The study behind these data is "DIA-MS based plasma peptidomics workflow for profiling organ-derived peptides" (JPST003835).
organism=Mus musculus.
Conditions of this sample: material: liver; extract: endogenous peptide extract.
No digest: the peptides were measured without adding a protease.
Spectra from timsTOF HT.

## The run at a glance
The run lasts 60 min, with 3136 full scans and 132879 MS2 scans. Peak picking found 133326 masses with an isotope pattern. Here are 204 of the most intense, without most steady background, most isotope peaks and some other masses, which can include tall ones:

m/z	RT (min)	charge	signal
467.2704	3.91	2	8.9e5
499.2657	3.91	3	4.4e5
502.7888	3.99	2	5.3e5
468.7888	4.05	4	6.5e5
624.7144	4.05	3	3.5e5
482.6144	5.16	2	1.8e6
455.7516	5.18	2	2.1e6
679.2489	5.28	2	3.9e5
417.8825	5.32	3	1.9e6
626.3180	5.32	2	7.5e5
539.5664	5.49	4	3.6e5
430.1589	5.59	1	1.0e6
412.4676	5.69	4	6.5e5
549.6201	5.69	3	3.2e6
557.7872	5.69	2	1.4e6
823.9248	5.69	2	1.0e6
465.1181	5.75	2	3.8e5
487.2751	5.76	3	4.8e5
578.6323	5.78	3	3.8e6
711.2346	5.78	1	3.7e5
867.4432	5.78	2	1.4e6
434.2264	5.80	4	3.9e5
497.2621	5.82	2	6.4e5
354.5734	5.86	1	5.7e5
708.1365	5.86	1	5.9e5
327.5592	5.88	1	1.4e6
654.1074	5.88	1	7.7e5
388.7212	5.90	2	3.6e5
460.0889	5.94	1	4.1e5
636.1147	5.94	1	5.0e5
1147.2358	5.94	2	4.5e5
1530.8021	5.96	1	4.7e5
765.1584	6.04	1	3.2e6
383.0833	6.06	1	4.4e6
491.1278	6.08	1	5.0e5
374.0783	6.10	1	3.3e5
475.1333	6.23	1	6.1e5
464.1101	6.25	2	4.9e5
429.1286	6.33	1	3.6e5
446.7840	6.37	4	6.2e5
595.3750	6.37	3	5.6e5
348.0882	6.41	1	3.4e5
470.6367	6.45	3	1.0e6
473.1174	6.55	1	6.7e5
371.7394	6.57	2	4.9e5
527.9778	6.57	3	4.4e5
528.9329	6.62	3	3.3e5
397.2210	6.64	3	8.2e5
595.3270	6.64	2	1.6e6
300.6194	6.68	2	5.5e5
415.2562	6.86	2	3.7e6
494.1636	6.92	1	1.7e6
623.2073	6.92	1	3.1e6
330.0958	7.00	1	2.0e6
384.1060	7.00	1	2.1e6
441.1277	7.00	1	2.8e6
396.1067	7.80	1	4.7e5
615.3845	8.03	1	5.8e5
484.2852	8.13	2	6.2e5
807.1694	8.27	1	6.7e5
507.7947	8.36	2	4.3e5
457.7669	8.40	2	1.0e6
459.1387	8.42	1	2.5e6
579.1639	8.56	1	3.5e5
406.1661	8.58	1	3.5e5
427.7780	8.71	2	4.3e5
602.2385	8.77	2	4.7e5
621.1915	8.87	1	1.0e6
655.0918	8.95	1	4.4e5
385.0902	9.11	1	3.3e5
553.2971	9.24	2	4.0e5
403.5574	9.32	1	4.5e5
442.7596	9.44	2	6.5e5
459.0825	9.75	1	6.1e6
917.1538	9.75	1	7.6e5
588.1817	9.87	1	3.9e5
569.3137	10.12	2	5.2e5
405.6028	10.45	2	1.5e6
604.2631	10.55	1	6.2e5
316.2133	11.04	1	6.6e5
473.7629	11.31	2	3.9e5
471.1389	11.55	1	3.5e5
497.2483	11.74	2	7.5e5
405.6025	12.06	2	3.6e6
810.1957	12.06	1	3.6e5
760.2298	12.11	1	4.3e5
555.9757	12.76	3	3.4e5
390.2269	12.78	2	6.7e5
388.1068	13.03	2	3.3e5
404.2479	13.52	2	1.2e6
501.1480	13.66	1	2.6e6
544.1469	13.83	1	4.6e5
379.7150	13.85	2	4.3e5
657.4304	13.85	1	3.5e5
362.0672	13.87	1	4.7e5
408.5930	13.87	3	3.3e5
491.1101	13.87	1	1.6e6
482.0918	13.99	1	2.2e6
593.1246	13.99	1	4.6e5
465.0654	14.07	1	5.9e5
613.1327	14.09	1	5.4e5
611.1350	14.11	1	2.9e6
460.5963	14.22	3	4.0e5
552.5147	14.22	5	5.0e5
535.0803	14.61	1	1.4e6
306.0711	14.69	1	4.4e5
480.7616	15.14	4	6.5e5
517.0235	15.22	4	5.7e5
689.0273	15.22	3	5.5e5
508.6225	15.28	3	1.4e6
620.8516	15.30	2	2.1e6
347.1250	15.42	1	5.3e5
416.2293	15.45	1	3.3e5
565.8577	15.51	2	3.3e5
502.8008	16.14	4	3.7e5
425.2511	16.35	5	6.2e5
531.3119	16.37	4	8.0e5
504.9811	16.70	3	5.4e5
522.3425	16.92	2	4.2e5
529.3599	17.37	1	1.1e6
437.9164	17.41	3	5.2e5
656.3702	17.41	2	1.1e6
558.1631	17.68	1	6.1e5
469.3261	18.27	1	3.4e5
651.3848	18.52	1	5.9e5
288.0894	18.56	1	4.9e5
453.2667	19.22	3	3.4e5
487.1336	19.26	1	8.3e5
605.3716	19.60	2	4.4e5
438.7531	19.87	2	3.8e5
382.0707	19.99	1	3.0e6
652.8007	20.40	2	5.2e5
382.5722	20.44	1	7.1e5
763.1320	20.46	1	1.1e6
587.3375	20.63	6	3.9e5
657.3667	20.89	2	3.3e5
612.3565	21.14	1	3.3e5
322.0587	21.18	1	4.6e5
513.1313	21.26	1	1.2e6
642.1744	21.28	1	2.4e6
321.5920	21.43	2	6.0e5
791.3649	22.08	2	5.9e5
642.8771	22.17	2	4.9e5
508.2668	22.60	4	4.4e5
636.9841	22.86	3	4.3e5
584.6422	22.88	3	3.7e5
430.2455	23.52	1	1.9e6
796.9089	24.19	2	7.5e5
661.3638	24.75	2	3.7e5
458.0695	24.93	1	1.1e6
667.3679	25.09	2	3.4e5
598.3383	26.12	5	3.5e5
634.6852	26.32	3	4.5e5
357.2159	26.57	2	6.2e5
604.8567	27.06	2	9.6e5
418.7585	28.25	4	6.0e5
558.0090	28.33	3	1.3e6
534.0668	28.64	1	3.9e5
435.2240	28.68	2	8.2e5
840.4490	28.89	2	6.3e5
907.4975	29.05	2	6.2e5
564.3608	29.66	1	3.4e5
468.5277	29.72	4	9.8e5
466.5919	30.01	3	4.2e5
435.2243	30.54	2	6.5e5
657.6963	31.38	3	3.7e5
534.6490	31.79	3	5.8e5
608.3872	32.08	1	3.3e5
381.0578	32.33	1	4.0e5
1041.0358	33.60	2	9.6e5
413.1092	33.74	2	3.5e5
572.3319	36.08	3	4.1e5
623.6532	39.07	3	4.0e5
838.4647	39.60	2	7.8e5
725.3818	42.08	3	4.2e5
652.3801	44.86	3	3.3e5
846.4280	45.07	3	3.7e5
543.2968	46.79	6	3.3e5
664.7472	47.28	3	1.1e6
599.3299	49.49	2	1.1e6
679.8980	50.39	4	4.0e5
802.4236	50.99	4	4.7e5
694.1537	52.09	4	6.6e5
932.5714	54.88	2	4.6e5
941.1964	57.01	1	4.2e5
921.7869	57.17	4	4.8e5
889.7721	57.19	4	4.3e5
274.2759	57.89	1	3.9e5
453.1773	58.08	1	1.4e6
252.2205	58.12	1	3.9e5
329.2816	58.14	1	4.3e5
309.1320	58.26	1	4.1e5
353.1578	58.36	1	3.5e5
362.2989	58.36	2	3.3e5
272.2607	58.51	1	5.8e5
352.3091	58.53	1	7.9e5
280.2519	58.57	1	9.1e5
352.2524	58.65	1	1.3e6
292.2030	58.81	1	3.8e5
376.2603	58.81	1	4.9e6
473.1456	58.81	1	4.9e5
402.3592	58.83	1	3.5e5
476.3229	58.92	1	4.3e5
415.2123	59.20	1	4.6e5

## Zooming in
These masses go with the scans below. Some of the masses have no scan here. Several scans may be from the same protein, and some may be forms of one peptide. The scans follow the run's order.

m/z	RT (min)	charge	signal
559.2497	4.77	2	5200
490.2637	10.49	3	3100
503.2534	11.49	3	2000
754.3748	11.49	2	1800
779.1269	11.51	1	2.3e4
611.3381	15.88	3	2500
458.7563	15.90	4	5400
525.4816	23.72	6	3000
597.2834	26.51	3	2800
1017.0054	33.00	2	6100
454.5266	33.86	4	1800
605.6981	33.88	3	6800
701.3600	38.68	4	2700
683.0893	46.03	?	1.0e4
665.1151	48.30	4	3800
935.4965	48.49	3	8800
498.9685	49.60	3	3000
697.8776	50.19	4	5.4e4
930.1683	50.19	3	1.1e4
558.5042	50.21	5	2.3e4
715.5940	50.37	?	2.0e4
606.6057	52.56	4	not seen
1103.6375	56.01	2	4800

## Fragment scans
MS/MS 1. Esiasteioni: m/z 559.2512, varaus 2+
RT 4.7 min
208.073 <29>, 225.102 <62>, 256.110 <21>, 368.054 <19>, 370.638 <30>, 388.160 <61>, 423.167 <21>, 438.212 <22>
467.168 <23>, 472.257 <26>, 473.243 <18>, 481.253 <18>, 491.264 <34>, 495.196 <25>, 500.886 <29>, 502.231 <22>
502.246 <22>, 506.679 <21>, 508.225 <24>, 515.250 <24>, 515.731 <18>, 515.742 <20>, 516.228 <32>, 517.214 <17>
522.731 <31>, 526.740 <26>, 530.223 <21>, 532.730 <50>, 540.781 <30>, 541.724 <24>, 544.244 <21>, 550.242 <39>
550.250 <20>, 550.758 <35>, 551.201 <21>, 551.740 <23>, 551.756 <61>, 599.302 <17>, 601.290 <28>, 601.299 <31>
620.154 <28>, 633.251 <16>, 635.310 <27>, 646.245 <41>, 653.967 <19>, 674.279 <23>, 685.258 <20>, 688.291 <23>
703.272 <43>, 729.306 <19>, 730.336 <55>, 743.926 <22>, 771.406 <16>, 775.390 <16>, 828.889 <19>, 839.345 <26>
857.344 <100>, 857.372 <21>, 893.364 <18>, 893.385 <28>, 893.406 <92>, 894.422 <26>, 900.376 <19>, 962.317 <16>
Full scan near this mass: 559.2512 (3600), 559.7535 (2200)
Fragment annotation:
472.257	y5
601.290	y6
730.336	y7
893.406	y8
515.731	y9^2+
225.102	b2
388.160	b3
517.214	b4
646.245	b5
703.272	b6
857.344	b8
685.258	b6-18
839.345	b8-18
550.242	p-18^2+
Top hit: SHYEEGPGKN, high, 99%
From: Cytochrome c oxidase subunit 7C, mitochondrial (Cox7c, P17665)

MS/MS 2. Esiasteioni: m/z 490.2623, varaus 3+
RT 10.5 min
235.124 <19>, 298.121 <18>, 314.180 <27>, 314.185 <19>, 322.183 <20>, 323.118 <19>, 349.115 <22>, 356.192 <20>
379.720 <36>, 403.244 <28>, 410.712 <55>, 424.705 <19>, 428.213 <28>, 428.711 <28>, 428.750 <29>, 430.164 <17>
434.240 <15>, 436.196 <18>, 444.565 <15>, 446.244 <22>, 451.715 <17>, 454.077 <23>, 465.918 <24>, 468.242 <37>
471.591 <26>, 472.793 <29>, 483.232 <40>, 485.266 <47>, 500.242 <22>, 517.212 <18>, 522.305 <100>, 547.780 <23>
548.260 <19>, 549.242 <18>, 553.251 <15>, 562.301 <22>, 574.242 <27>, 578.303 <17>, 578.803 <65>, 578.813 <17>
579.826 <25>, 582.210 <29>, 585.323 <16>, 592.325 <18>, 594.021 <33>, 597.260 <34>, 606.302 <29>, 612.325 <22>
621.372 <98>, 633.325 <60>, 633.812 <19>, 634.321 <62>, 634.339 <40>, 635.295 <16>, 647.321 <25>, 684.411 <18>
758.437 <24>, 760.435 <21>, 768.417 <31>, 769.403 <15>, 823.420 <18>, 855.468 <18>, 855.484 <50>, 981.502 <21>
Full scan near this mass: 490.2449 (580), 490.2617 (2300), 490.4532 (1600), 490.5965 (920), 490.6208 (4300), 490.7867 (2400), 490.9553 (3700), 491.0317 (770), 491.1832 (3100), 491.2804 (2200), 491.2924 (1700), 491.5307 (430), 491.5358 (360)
Fragment annotation:
522.305	y4
621.372	y5
758.437	y6
379.720	y6^2+
855.484	y7
485.266	y8^2+
578.303	y10^2+
314.185	b3
500.242	b5
424.705	b8^2+
434.240	y3-17
633.325	y11-18^2+
633.812	y11-17^2+
597.260	b6-17
Top hit: GKQADNPHVALYR, high, 99%
From: Hypoxia up-regulated protein 1 (Hyou1, Q9JKR6)

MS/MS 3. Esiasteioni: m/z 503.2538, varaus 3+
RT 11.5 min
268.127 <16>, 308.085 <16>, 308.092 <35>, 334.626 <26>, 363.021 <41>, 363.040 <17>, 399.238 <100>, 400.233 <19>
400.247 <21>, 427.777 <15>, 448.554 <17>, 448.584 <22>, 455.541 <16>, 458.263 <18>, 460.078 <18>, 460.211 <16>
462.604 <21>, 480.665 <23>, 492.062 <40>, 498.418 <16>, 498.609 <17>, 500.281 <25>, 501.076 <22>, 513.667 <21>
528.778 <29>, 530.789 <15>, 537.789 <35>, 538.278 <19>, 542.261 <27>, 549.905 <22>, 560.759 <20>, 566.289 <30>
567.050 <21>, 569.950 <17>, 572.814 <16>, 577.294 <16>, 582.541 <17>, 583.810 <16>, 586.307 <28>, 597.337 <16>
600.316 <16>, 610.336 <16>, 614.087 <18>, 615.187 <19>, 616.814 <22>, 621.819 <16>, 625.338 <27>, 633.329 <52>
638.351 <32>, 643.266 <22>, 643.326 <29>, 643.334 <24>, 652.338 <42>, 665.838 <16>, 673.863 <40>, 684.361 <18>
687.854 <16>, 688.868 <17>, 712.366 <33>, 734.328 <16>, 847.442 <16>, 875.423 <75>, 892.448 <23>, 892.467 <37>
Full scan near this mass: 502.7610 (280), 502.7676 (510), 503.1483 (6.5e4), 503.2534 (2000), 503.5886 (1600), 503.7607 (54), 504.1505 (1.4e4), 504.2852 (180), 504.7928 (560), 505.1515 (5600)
Fragment annotation:
633.329	y7
399.238	b3
625.338	b5
712.366	b6
875.423	b7
537.789	b9^2+
652.338	b12^2+
687.854	b13^2+
528.778	b9-18^2+
643.334	b12-18^2+
597.337	a5
847.442	a7
Top hit: RELPESYKAATGAD, high, 99%
From: Nucleoside diphosphate-linked moiety X motif 6 (Nudt6, Q8CH40)

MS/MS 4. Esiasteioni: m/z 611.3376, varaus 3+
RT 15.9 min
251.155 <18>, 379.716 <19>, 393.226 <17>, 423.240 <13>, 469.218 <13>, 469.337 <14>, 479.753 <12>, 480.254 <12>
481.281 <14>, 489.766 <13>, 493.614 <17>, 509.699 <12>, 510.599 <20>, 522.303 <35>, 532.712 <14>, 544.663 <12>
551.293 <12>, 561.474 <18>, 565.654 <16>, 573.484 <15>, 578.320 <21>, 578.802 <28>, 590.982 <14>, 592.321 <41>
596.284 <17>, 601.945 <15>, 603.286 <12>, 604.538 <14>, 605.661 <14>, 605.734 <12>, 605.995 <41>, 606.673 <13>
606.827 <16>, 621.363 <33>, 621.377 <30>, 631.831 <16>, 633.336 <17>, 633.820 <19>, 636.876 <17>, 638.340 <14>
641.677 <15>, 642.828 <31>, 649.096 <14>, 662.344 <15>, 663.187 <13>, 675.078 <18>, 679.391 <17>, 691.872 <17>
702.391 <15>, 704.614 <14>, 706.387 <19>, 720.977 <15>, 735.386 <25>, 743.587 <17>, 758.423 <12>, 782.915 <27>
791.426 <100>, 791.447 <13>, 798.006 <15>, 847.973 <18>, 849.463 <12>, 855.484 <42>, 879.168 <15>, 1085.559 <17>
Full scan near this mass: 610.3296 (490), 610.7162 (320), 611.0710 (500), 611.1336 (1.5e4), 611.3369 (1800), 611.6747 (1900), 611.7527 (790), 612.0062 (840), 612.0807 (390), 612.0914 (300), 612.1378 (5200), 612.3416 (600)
Against scan 2, this peptide measures about 363.23 Da heavier. Recurring here: scan 2's y4, y5, y6, y6^2+ and y7.
Fragment annotation:
522.303	y4
621.377	y5
758.423	y6
379.716	y6^2+
855.484	y7
706.387	y12^2+
791.426	y14^2+
847.973	y15^2+
565.654	y15^3+
251.155	b2
633.820	y11-17^2+
782.915	y14-17^2+
423.240	b8-18^2+
480.254	b9-18^2+
605.661	p-17^3+
Top hit: HLLGKQADNPHVALYR, fairly high, 90%
From: Hypoxia up-regulated protein 1 (Hyou1, Q9JKR6)

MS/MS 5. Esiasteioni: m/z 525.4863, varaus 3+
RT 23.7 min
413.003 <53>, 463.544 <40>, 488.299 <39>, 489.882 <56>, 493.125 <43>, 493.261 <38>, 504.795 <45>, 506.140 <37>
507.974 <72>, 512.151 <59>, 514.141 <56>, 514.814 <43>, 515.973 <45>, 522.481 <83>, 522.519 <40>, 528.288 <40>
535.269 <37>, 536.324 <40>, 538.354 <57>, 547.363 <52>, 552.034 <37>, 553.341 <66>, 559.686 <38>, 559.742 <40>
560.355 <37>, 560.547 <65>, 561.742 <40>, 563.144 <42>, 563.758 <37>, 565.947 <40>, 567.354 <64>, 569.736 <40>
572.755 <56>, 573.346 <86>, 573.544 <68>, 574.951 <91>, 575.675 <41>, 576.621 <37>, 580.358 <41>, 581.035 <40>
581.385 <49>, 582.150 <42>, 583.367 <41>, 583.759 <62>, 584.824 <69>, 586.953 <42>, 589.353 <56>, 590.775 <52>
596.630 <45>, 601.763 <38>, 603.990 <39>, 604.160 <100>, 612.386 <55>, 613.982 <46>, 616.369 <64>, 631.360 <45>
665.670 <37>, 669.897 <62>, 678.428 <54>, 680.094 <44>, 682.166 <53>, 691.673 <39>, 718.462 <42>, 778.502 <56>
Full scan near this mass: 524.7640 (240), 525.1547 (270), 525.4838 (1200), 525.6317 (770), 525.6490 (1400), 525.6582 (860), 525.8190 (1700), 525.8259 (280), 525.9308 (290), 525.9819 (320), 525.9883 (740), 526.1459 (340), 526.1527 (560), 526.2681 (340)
Fragment annotation: no ion series assigned
Top hit: none found

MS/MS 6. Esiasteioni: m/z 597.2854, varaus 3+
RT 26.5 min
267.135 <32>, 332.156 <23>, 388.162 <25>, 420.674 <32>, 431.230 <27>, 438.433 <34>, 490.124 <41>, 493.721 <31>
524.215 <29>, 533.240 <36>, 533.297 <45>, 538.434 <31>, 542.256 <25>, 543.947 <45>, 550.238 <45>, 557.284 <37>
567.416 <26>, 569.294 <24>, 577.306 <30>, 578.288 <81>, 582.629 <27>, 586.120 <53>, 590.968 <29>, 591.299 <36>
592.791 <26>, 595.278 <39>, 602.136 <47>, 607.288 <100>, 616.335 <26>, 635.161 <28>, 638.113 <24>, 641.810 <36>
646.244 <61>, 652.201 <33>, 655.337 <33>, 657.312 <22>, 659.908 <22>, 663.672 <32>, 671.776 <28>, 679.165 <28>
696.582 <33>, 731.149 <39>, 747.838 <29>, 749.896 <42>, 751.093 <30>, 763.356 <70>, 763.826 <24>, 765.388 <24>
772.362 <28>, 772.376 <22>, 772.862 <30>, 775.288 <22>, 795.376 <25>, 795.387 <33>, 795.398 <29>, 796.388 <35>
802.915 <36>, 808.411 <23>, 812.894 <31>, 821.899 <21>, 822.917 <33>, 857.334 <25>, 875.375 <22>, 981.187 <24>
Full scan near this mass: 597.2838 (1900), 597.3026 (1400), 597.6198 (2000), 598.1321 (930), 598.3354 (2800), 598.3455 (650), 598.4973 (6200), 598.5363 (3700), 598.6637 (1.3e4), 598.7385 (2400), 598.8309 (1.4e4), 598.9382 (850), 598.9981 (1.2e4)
Against scan 1, this peptide measures about 672.35 Da heavier. Shared peaks include scan 1's b3, b5 and b8.
Fragment annotation:
578.288	y5
388.162	b3
646.244	b5
857.334	b8
550.238	b10^2+
772.362	b14^2+
821.899	b15^2+
763.356	b14-18^2+
812.894	b15-18^2+
772.862	b14^2+ M+1
Top hit: SHYEEGPGKNLPFSVE, fairly high, 90%
From: Cytochrome c oxidase subunit 7C, mitochondrial (Cox7c, P17665)

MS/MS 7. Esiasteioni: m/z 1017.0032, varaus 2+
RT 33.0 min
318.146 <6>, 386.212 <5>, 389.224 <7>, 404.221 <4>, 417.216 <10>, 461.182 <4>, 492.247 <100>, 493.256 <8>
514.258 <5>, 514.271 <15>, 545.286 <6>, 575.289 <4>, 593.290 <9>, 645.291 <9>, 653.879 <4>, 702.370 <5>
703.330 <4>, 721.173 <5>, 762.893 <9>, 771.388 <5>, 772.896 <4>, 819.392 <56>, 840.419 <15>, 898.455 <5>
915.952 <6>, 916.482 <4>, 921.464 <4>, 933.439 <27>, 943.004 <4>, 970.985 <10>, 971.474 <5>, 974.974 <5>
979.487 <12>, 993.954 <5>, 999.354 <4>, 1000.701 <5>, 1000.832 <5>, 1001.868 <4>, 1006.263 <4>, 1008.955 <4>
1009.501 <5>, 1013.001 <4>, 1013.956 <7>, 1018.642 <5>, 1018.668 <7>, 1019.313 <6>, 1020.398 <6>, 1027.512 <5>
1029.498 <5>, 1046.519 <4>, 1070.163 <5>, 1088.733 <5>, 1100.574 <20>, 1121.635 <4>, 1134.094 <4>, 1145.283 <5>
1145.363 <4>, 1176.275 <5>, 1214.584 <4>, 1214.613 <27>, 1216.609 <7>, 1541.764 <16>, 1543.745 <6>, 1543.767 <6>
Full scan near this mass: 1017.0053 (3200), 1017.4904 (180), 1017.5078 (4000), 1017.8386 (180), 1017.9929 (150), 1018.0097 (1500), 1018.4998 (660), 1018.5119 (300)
Fragment annotation:
492.247	y5
593.290	y6
819.392	y8
933.439	y9
1046.519	y10
514.258	b4
840.419	b7
1100.574	b9
1214.613	b10
1541.764	b13
771.388	b13^2+
979.487	b17^2+
575.289	y6-18
1029.498	y10-17
970.985	b17-17^2+
318.146	internal PGY
417.216	internal PGYV
645.291	internal PETPGY
Top hit: [Acetyl]-SKQQPTQFINPETPGYVG, fairly high, 90%
From: Septin-2 (Septin2, P42208)

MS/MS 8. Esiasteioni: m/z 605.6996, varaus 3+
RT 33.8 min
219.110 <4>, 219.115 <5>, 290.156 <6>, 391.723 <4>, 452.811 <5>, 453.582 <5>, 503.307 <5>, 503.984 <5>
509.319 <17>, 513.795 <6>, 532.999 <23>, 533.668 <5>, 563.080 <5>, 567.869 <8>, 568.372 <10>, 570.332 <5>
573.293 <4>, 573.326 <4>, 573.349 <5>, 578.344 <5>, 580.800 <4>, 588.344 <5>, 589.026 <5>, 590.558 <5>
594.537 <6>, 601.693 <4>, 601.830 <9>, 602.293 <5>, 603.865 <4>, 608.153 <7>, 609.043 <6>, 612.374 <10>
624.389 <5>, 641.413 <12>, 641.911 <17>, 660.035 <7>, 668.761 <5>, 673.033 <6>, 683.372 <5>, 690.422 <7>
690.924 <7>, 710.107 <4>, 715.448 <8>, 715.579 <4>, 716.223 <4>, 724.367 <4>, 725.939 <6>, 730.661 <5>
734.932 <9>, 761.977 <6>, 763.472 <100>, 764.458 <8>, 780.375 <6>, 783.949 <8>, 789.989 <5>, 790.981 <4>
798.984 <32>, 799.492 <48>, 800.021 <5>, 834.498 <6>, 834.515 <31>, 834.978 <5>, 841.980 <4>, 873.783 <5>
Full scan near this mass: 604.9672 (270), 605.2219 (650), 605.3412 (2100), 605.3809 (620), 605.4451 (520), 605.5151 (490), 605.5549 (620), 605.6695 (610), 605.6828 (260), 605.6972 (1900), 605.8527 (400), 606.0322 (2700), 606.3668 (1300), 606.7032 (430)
Fragment annotation:
567.869	y9^2+
641.413	y10^2+
763.472	y12^2+
509.319	y12^3+
798.984	y13^2+
532.999	y13^3+
834.515	y14^2+
219.115	b2
834.978	b14^2+
568.372	y9^2+ M+1
641.911	y10^2+ M+1
799.492	y13^2+ M+1
Top hit: FAAPFFIVRHQLLKK, fairly high, 90%
From: Cytochrome c oxidase subunit 7C, mitochondrial (Cox7c, P17665)

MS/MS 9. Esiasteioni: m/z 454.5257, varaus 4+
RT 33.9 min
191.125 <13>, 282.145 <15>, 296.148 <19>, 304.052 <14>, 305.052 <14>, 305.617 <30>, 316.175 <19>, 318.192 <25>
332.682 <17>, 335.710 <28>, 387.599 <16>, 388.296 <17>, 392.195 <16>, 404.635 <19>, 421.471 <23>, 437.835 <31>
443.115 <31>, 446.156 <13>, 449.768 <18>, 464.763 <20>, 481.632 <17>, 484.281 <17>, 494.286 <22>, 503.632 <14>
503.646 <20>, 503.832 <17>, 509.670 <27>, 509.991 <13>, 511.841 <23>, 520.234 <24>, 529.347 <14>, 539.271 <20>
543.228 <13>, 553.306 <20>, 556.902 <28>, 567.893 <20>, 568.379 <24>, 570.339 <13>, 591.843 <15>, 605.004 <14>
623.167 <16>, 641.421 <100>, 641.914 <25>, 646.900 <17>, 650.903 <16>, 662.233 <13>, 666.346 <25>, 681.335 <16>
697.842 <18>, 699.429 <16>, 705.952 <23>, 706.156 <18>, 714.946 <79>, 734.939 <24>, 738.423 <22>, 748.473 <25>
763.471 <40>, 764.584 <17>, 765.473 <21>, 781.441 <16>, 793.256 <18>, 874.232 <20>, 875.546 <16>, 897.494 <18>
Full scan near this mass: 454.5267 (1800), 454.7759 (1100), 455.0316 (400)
Fragment annotation:
388.296	y3
641.421	y10^2+
714.946	y11^2+
763.471	y12^2+
681.335	b6
Top hit: FAAPFFIVRHQLLKK, fairly high, 90%
From: Cytochrome c oxidase subunit 7C, mitochondrial (Cox7c, P17665)

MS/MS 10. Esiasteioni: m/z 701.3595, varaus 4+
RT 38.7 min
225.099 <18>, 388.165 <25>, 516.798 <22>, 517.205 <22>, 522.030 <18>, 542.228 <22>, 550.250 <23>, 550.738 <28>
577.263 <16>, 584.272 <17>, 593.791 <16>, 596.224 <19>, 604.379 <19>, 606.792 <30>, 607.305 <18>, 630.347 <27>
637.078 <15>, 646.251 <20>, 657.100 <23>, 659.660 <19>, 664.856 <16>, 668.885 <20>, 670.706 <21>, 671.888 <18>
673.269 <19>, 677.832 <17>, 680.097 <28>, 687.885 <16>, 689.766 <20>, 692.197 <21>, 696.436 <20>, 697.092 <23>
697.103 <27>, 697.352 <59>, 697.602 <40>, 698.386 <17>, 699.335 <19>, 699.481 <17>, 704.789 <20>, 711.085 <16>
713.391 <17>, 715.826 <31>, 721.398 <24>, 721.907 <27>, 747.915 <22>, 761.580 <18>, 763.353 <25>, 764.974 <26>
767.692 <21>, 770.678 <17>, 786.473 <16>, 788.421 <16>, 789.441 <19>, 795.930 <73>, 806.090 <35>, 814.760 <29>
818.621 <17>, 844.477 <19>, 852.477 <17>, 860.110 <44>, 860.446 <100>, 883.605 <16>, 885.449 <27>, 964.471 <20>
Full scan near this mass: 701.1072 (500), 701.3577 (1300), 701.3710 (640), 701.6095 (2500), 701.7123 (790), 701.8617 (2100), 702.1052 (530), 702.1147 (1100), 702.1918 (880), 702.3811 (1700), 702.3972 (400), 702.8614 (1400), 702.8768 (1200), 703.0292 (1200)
Compared with scan 6, the neutral mass is about 1012.57 Da heavier. Recurring here: scan 6's b3, b5 and b10^2+.
Fragment annotation:
789.441	y6
630.347	y10^2+
795.930	y13^2+
852.477	y14^2+
860.110	y22^3+
225.099	b2
388.165	b3
517.205	b4
646.251	b5
550.250	b10^2+
606.792	b11^2+
664.856	y11-18^2+
763.353	b14-18^2+
697.103	p-17^4+
697.352	p-17^4+ M+1
697.602	p-17^4+ M+2
860.446	y22^3+ M+1
Top hit: SHYEEGPGKNLPFSVENKWRLLAM, fairly high, 90%
From: Cytochrome c oxidase subunit 7C, mitochondrial (Cox7c, P17665)

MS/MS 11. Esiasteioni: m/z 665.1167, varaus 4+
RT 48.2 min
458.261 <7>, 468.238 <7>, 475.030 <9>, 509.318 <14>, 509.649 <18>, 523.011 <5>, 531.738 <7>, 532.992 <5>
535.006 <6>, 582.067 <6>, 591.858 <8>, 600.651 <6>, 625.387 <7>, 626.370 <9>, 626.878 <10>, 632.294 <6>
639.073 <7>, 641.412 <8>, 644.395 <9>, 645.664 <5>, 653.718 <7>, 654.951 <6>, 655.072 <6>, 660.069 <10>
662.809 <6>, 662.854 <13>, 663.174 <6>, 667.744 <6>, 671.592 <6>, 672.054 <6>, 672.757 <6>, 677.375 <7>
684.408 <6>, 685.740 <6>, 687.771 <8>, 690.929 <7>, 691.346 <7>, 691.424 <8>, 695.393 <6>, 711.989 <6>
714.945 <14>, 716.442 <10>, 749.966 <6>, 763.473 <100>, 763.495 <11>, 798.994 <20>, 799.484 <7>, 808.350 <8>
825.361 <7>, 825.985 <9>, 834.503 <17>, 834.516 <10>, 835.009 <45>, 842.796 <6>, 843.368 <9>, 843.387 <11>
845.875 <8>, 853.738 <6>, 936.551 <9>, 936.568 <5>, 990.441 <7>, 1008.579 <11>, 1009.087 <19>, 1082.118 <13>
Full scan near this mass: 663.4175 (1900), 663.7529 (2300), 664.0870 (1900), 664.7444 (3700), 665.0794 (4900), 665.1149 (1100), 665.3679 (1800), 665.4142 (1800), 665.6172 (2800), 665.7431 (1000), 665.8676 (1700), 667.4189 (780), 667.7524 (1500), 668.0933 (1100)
Compared with scan 8, this peptide measures about 842.36 Da heavier. The peaks in common include scan 8's y10^2+, y12^2+, y12^3+, y13^2+, y13^3+ and y14^2+.
Fragment annotation:
641.412	y10^2+
714.945	y11^2+
763.473	y12^2+
509.318	y12^3+
798.994	y13^2+
532.992	y13^3+
834.503	y14^2+
936.551	y16^2+
653.718	y17^3+
1008.579	y18^2+
1082.118	y19^2+
842.796	y22^3+
843.368	b8
990.441	b9
825.985	y14-17^2+
825.361	b8-18
509.649	y12^3+ M+1
1009.087	y18^2+ M+1
Top hit: MTVYFGSGFAAPFFIVRHQLLKK, high, 99%
From: Cytochrome c oxidase subunit 7C, mitochondrial (Cox7c, P17665)

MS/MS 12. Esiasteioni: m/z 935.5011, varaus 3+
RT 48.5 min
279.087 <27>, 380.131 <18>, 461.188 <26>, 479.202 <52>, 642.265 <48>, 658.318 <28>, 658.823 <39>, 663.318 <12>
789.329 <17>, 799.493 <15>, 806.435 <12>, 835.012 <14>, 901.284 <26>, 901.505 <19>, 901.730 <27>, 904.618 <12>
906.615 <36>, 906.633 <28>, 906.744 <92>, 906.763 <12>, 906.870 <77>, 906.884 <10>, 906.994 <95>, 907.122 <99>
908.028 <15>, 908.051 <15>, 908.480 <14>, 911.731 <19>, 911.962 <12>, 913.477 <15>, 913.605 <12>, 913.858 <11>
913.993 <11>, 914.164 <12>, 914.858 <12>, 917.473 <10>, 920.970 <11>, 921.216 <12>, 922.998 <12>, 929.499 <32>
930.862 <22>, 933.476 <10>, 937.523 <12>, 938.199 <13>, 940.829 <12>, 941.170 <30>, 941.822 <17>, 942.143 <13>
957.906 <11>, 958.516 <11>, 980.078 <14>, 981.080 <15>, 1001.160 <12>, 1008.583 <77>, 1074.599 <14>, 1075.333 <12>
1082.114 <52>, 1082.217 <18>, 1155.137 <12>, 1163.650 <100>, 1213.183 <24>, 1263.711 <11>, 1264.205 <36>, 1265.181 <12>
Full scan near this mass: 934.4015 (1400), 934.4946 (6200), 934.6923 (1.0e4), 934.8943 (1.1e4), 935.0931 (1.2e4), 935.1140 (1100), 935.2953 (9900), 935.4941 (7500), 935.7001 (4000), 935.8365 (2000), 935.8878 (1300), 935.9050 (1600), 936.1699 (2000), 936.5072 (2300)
Fragment annotation:
908.051	y15^2+
980.078	y17^2+
1008.583	y18^2+
1082.114	y19^2+
1163.650	y20^2+
1213.183	y21^2+
1263.711	y22^2+
279.087	b2
380.131	b3
479.202	b4
642.265	b5
789.329	b6
1155.137	y20-17^2+
461.188	b4-18
914.164	p-64^3+
929.499	p-18^3+
Top hit: M[Oxidation]MTVYFGSGFAAPFFIVRHQLLKK, low, 60% / MM[Oxidation]TVYFGSGFAAPFFIVRHQLLKK, very low, 30%
The fragments leave the site open.
From: Cytochrome c oxidase subunit 7C, mitochondrial (Cox7c, P17665)

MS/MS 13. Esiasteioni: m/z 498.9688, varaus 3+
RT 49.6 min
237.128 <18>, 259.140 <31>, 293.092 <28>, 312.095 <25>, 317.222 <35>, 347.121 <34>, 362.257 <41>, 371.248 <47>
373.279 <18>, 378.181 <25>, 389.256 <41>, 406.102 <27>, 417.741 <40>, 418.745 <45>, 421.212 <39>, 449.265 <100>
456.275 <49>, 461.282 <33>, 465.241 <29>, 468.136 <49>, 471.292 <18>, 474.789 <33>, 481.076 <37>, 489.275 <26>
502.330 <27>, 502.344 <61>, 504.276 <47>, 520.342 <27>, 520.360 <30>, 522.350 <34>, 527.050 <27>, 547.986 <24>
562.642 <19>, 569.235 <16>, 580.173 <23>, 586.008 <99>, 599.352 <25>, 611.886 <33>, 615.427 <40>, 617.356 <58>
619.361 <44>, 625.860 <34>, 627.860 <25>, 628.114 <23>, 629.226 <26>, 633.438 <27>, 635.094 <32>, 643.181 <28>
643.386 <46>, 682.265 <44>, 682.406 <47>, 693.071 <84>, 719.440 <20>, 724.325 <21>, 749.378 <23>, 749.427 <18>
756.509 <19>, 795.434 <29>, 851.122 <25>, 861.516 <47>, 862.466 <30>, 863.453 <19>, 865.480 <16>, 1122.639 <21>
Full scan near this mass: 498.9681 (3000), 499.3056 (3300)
Fragment annotation:
373.279	y3
520.342	y4
633.438	y5
317.222	y5^2+
471.292	b4
749.378	b6
862.466	b7
1122.639	b9
625.860	b10^2+
682.406	b11^2+
617.356	b10-17^2+
Top hit: [Acetyl]-AKKTYDLLFKLL, high, 99%
From: Ras-related protein Rab-10 (Rab10, P61027)

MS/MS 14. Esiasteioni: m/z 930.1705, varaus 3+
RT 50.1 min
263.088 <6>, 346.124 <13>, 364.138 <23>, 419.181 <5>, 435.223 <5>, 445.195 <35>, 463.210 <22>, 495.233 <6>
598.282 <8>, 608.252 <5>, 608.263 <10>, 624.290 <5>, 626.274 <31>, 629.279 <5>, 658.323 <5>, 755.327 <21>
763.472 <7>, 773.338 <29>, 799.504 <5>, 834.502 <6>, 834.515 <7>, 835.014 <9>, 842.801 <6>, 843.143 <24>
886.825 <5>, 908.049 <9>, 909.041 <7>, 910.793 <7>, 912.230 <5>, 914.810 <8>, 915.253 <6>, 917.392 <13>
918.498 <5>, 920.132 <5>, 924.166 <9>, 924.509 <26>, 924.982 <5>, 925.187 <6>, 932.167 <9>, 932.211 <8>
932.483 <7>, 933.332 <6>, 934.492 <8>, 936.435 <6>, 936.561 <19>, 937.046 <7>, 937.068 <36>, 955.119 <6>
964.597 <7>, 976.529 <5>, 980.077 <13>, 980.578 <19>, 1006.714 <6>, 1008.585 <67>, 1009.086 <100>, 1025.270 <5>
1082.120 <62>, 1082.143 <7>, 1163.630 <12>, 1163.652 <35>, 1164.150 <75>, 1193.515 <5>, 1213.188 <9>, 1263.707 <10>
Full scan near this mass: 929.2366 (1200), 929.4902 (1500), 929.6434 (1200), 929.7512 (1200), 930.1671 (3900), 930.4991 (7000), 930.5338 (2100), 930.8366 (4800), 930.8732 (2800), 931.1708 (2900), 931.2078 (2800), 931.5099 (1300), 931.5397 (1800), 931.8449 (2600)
Relative to scan 11, the neutral mass is about 131.05 Da heavier. Shared peaks include that scan's y12^2+, y14^2+, y16^2+, y18^2+ and y19^2+.
Fragment annotation:
763.472	y12^2+
834.515	y14^2+
908.049	y15^2+
936.561	y16^2+
980.077	y17^2+
1008.585	y18^2+
1082.120	y19^2+
1163.652	y20^2+
1213.188	y21^2+
1263.707	y22^2+
263.088	b2
364.138	b3
463.210	b4
626.274	b5
773.338	b6
917.392	b8
346.124	b3-18
445.195	b4-18
608.252	b5-18
755.327	b6-18
924.166	p-18^3+
495.233	internal MTVY
835.014	y14^2+ M+1
937.068	y16^2+ M+1
980.578	y17^2+ M+1
1009.086	y18^2+ M+1
1164.150	y20^2+ M+1
Top hit: MMTVYFGSGFAAPFFIVRHQLLKK, fairly high, 90%
From: Cytochrome c oxidase subunit 7C, mitochondrial (Cox7c, P17665)

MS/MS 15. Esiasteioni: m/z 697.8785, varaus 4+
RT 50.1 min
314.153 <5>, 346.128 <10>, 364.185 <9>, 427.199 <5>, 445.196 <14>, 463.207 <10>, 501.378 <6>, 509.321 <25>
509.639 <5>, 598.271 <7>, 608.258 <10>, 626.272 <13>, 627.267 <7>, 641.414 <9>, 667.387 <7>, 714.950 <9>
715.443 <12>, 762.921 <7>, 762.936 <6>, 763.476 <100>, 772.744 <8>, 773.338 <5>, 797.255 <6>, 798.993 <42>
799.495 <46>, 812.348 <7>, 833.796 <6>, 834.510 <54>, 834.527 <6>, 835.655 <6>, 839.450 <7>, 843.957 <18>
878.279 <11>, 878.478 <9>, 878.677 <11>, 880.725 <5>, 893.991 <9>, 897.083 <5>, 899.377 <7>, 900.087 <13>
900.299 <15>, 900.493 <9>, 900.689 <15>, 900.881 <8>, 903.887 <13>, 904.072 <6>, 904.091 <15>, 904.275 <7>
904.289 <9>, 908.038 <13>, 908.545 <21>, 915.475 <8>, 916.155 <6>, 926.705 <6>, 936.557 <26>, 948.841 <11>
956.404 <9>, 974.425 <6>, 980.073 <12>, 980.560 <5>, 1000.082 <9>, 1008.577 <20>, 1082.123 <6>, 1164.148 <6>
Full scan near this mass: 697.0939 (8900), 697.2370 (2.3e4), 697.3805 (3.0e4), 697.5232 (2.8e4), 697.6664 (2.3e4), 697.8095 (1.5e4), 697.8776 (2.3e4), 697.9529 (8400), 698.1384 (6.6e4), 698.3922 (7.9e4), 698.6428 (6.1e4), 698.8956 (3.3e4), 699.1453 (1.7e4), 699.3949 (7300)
The same neutral mass as scan 14, at another charge and at about the same time. The peaks in common include scan 14's b6, y12^2+, y14^2+, y15^2+, y16^2+, y17^2+, y18^2+ and y19^2+.
Fragment annotation:
501.378	y4
641.414	y10^2+
714.950	y11^2+
763.476	y12^2+
509.321	y12^3+
798.993	y13^2+
834.510	y14^2+
908.038	y15^2+
936.557	y16^2+
980.073	y17^2+
1008.577	y18^2+
1082.123	y19^2+
463.207	b4
626.272	b5
773.338	b6
974.425	b9
1000.082	y18-17^2+
346.128	b3-18
445.196	b4-18
608.258	b5-18
812.348	b7-18
899.377	b8-18
956.404	b9-18
598.271	a5
364.185	internal TVY
799.495	y13^2+ M+1
908.545	y15^2+ M+1
Top hit: MMTVYFGSGFAAPFFIVRHQLLKK, high, 99%
From: Cytochrome c oxidase subunit 7C, mitochondrial (Cox7c, P17665)

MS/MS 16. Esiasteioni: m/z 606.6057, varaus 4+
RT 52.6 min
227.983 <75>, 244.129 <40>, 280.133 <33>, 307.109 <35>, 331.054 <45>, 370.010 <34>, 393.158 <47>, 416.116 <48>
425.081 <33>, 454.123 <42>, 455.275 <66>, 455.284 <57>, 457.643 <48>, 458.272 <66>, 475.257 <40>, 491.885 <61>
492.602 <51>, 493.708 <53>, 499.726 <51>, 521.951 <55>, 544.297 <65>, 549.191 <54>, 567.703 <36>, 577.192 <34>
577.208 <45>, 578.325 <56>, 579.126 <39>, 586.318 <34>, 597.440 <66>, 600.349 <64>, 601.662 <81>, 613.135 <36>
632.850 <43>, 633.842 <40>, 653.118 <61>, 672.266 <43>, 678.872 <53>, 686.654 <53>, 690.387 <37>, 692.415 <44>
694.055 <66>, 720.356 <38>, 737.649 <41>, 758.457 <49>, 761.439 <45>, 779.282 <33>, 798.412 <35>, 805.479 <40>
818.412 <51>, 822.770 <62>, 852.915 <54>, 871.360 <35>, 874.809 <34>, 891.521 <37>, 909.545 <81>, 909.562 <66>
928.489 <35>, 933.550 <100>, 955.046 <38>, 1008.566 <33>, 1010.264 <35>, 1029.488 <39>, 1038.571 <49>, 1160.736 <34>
Fragment annotation:
586.318	y4
909.545	y7
455.275	y7^2+
1038.571	y8
632.850	y10^2+
692.415	b6
805.479	b7
933.550	b8
458.272	b8-18^2+
Top hit: KHLEIAIQLLPEEPLLYYLK, fairly high, 90%
From: Regulator of microtubule dynamics protein 2 (Rmdn2, Q8BSE0)

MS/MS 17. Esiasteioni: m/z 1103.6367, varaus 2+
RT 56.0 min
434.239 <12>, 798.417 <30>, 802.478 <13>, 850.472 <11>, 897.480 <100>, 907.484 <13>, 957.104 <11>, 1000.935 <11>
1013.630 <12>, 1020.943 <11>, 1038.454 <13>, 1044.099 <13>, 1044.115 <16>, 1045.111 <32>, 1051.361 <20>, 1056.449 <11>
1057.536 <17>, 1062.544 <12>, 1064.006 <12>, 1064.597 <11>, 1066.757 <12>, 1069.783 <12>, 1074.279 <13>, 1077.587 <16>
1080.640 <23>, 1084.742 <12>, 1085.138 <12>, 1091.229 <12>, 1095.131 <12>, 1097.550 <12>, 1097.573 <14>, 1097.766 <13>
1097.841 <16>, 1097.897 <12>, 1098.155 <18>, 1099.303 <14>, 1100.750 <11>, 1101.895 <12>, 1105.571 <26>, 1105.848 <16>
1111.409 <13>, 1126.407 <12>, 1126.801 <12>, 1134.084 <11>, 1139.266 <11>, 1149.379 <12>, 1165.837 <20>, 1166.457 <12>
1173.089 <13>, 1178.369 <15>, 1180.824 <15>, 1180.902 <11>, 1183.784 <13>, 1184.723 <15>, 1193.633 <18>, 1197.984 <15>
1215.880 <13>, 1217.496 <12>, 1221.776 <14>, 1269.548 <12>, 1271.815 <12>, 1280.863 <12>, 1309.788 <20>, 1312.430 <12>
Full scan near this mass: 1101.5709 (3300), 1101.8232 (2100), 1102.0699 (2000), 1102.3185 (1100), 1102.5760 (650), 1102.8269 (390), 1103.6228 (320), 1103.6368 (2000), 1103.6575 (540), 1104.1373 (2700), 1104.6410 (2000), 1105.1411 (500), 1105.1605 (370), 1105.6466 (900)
Fragment annotation:
1013.630	y9
1309.788	y12
798.417	b8
897.480	b9
1193.633	b12
1044.099	b20^2+
434.239	b5-18
1105.571	b11-17
1095.131	p-17^2+
Top hit: APPSVFAQVPQAPPVLVFKLT, low, 60% / anything else, low, 40%
From: Aspartate aminotransferase, cytoplasmic (Got1, P05201), if the peptide is right

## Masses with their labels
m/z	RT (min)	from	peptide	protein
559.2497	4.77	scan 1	SHYEEGPGKN	Cox7c
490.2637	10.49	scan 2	GKQADNPHVALYR	Hyou1
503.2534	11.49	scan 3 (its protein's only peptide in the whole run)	RELPESYKAATGAD	Nudt6 (rests on one peptide)
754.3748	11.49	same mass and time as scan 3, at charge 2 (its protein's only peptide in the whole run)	RELPESYKAATGAD	Nudt6 (rests on one peptide)
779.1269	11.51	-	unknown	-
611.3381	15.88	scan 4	HLLGKQADNPHVALYR	Hyou1
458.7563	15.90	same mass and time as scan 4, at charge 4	HLLGKQADNPHVALYR	Hyou1
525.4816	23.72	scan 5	unknown	-
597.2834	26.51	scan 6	SHYEEGPGKNLPFSVE	Cox7c
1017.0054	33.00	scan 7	[Acetyl]-SKQQPTQFINPETPGYVG	Septin2
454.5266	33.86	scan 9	FAAPFFIVRHQLLKK	Cox7c
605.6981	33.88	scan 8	FAAPFFIVRHQLLKK	Cox7c
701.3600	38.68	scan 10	SHYEEGPGKNLPFSVENKWRLLAM	Cox7c
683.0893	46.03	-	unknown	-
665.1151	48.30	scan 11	MTVYFGSGFAAPFFIVRHQLLKK	Cox7c
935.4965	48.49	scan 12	M[Oxidation]MTVYFGSGFAAPFFIVRHQLLKK (site uncertain)	Cox7c
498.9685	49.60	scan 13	[Acetyl]-AKKTYDLLFKLL	Rab10
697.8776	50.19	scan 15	MMTVYFGSGFAAPFFIVRHQLLKK	Cox7c
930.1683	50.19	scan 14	MMTVYFGSGFAAPFFIVRHQLLKK	Cox7c
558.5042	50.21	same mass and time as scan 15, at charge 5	MMTVYFGSGFAAPFFIVRHQLLKK	Cox7c
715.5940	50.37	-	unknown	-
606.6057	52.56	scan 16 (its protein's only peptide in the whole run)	KHLEIAIQLLPEEPLLYYLK	Rmdn2 (rests on one peptide)
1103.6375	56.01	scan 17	APPSVFAQVPQAPPVLVFKLT (uncertain)	Got1, if the peptide is right

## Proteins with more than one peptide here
- Scans 1, 6, 8, 9, 10, 11, 12, 14 and 15: 6 peptides of Cytochrome c oxidase subunit 7C, mitochondrial (Cox7c, P17665). These scans cover residues 17-63 of its 63 residues.
- Scans 2 and 4: 2 peptides of Hypoxia up-regulated protein 1 (Hyou1, Q9JKR6). These scans cover residues 102-117 of its 999 residues.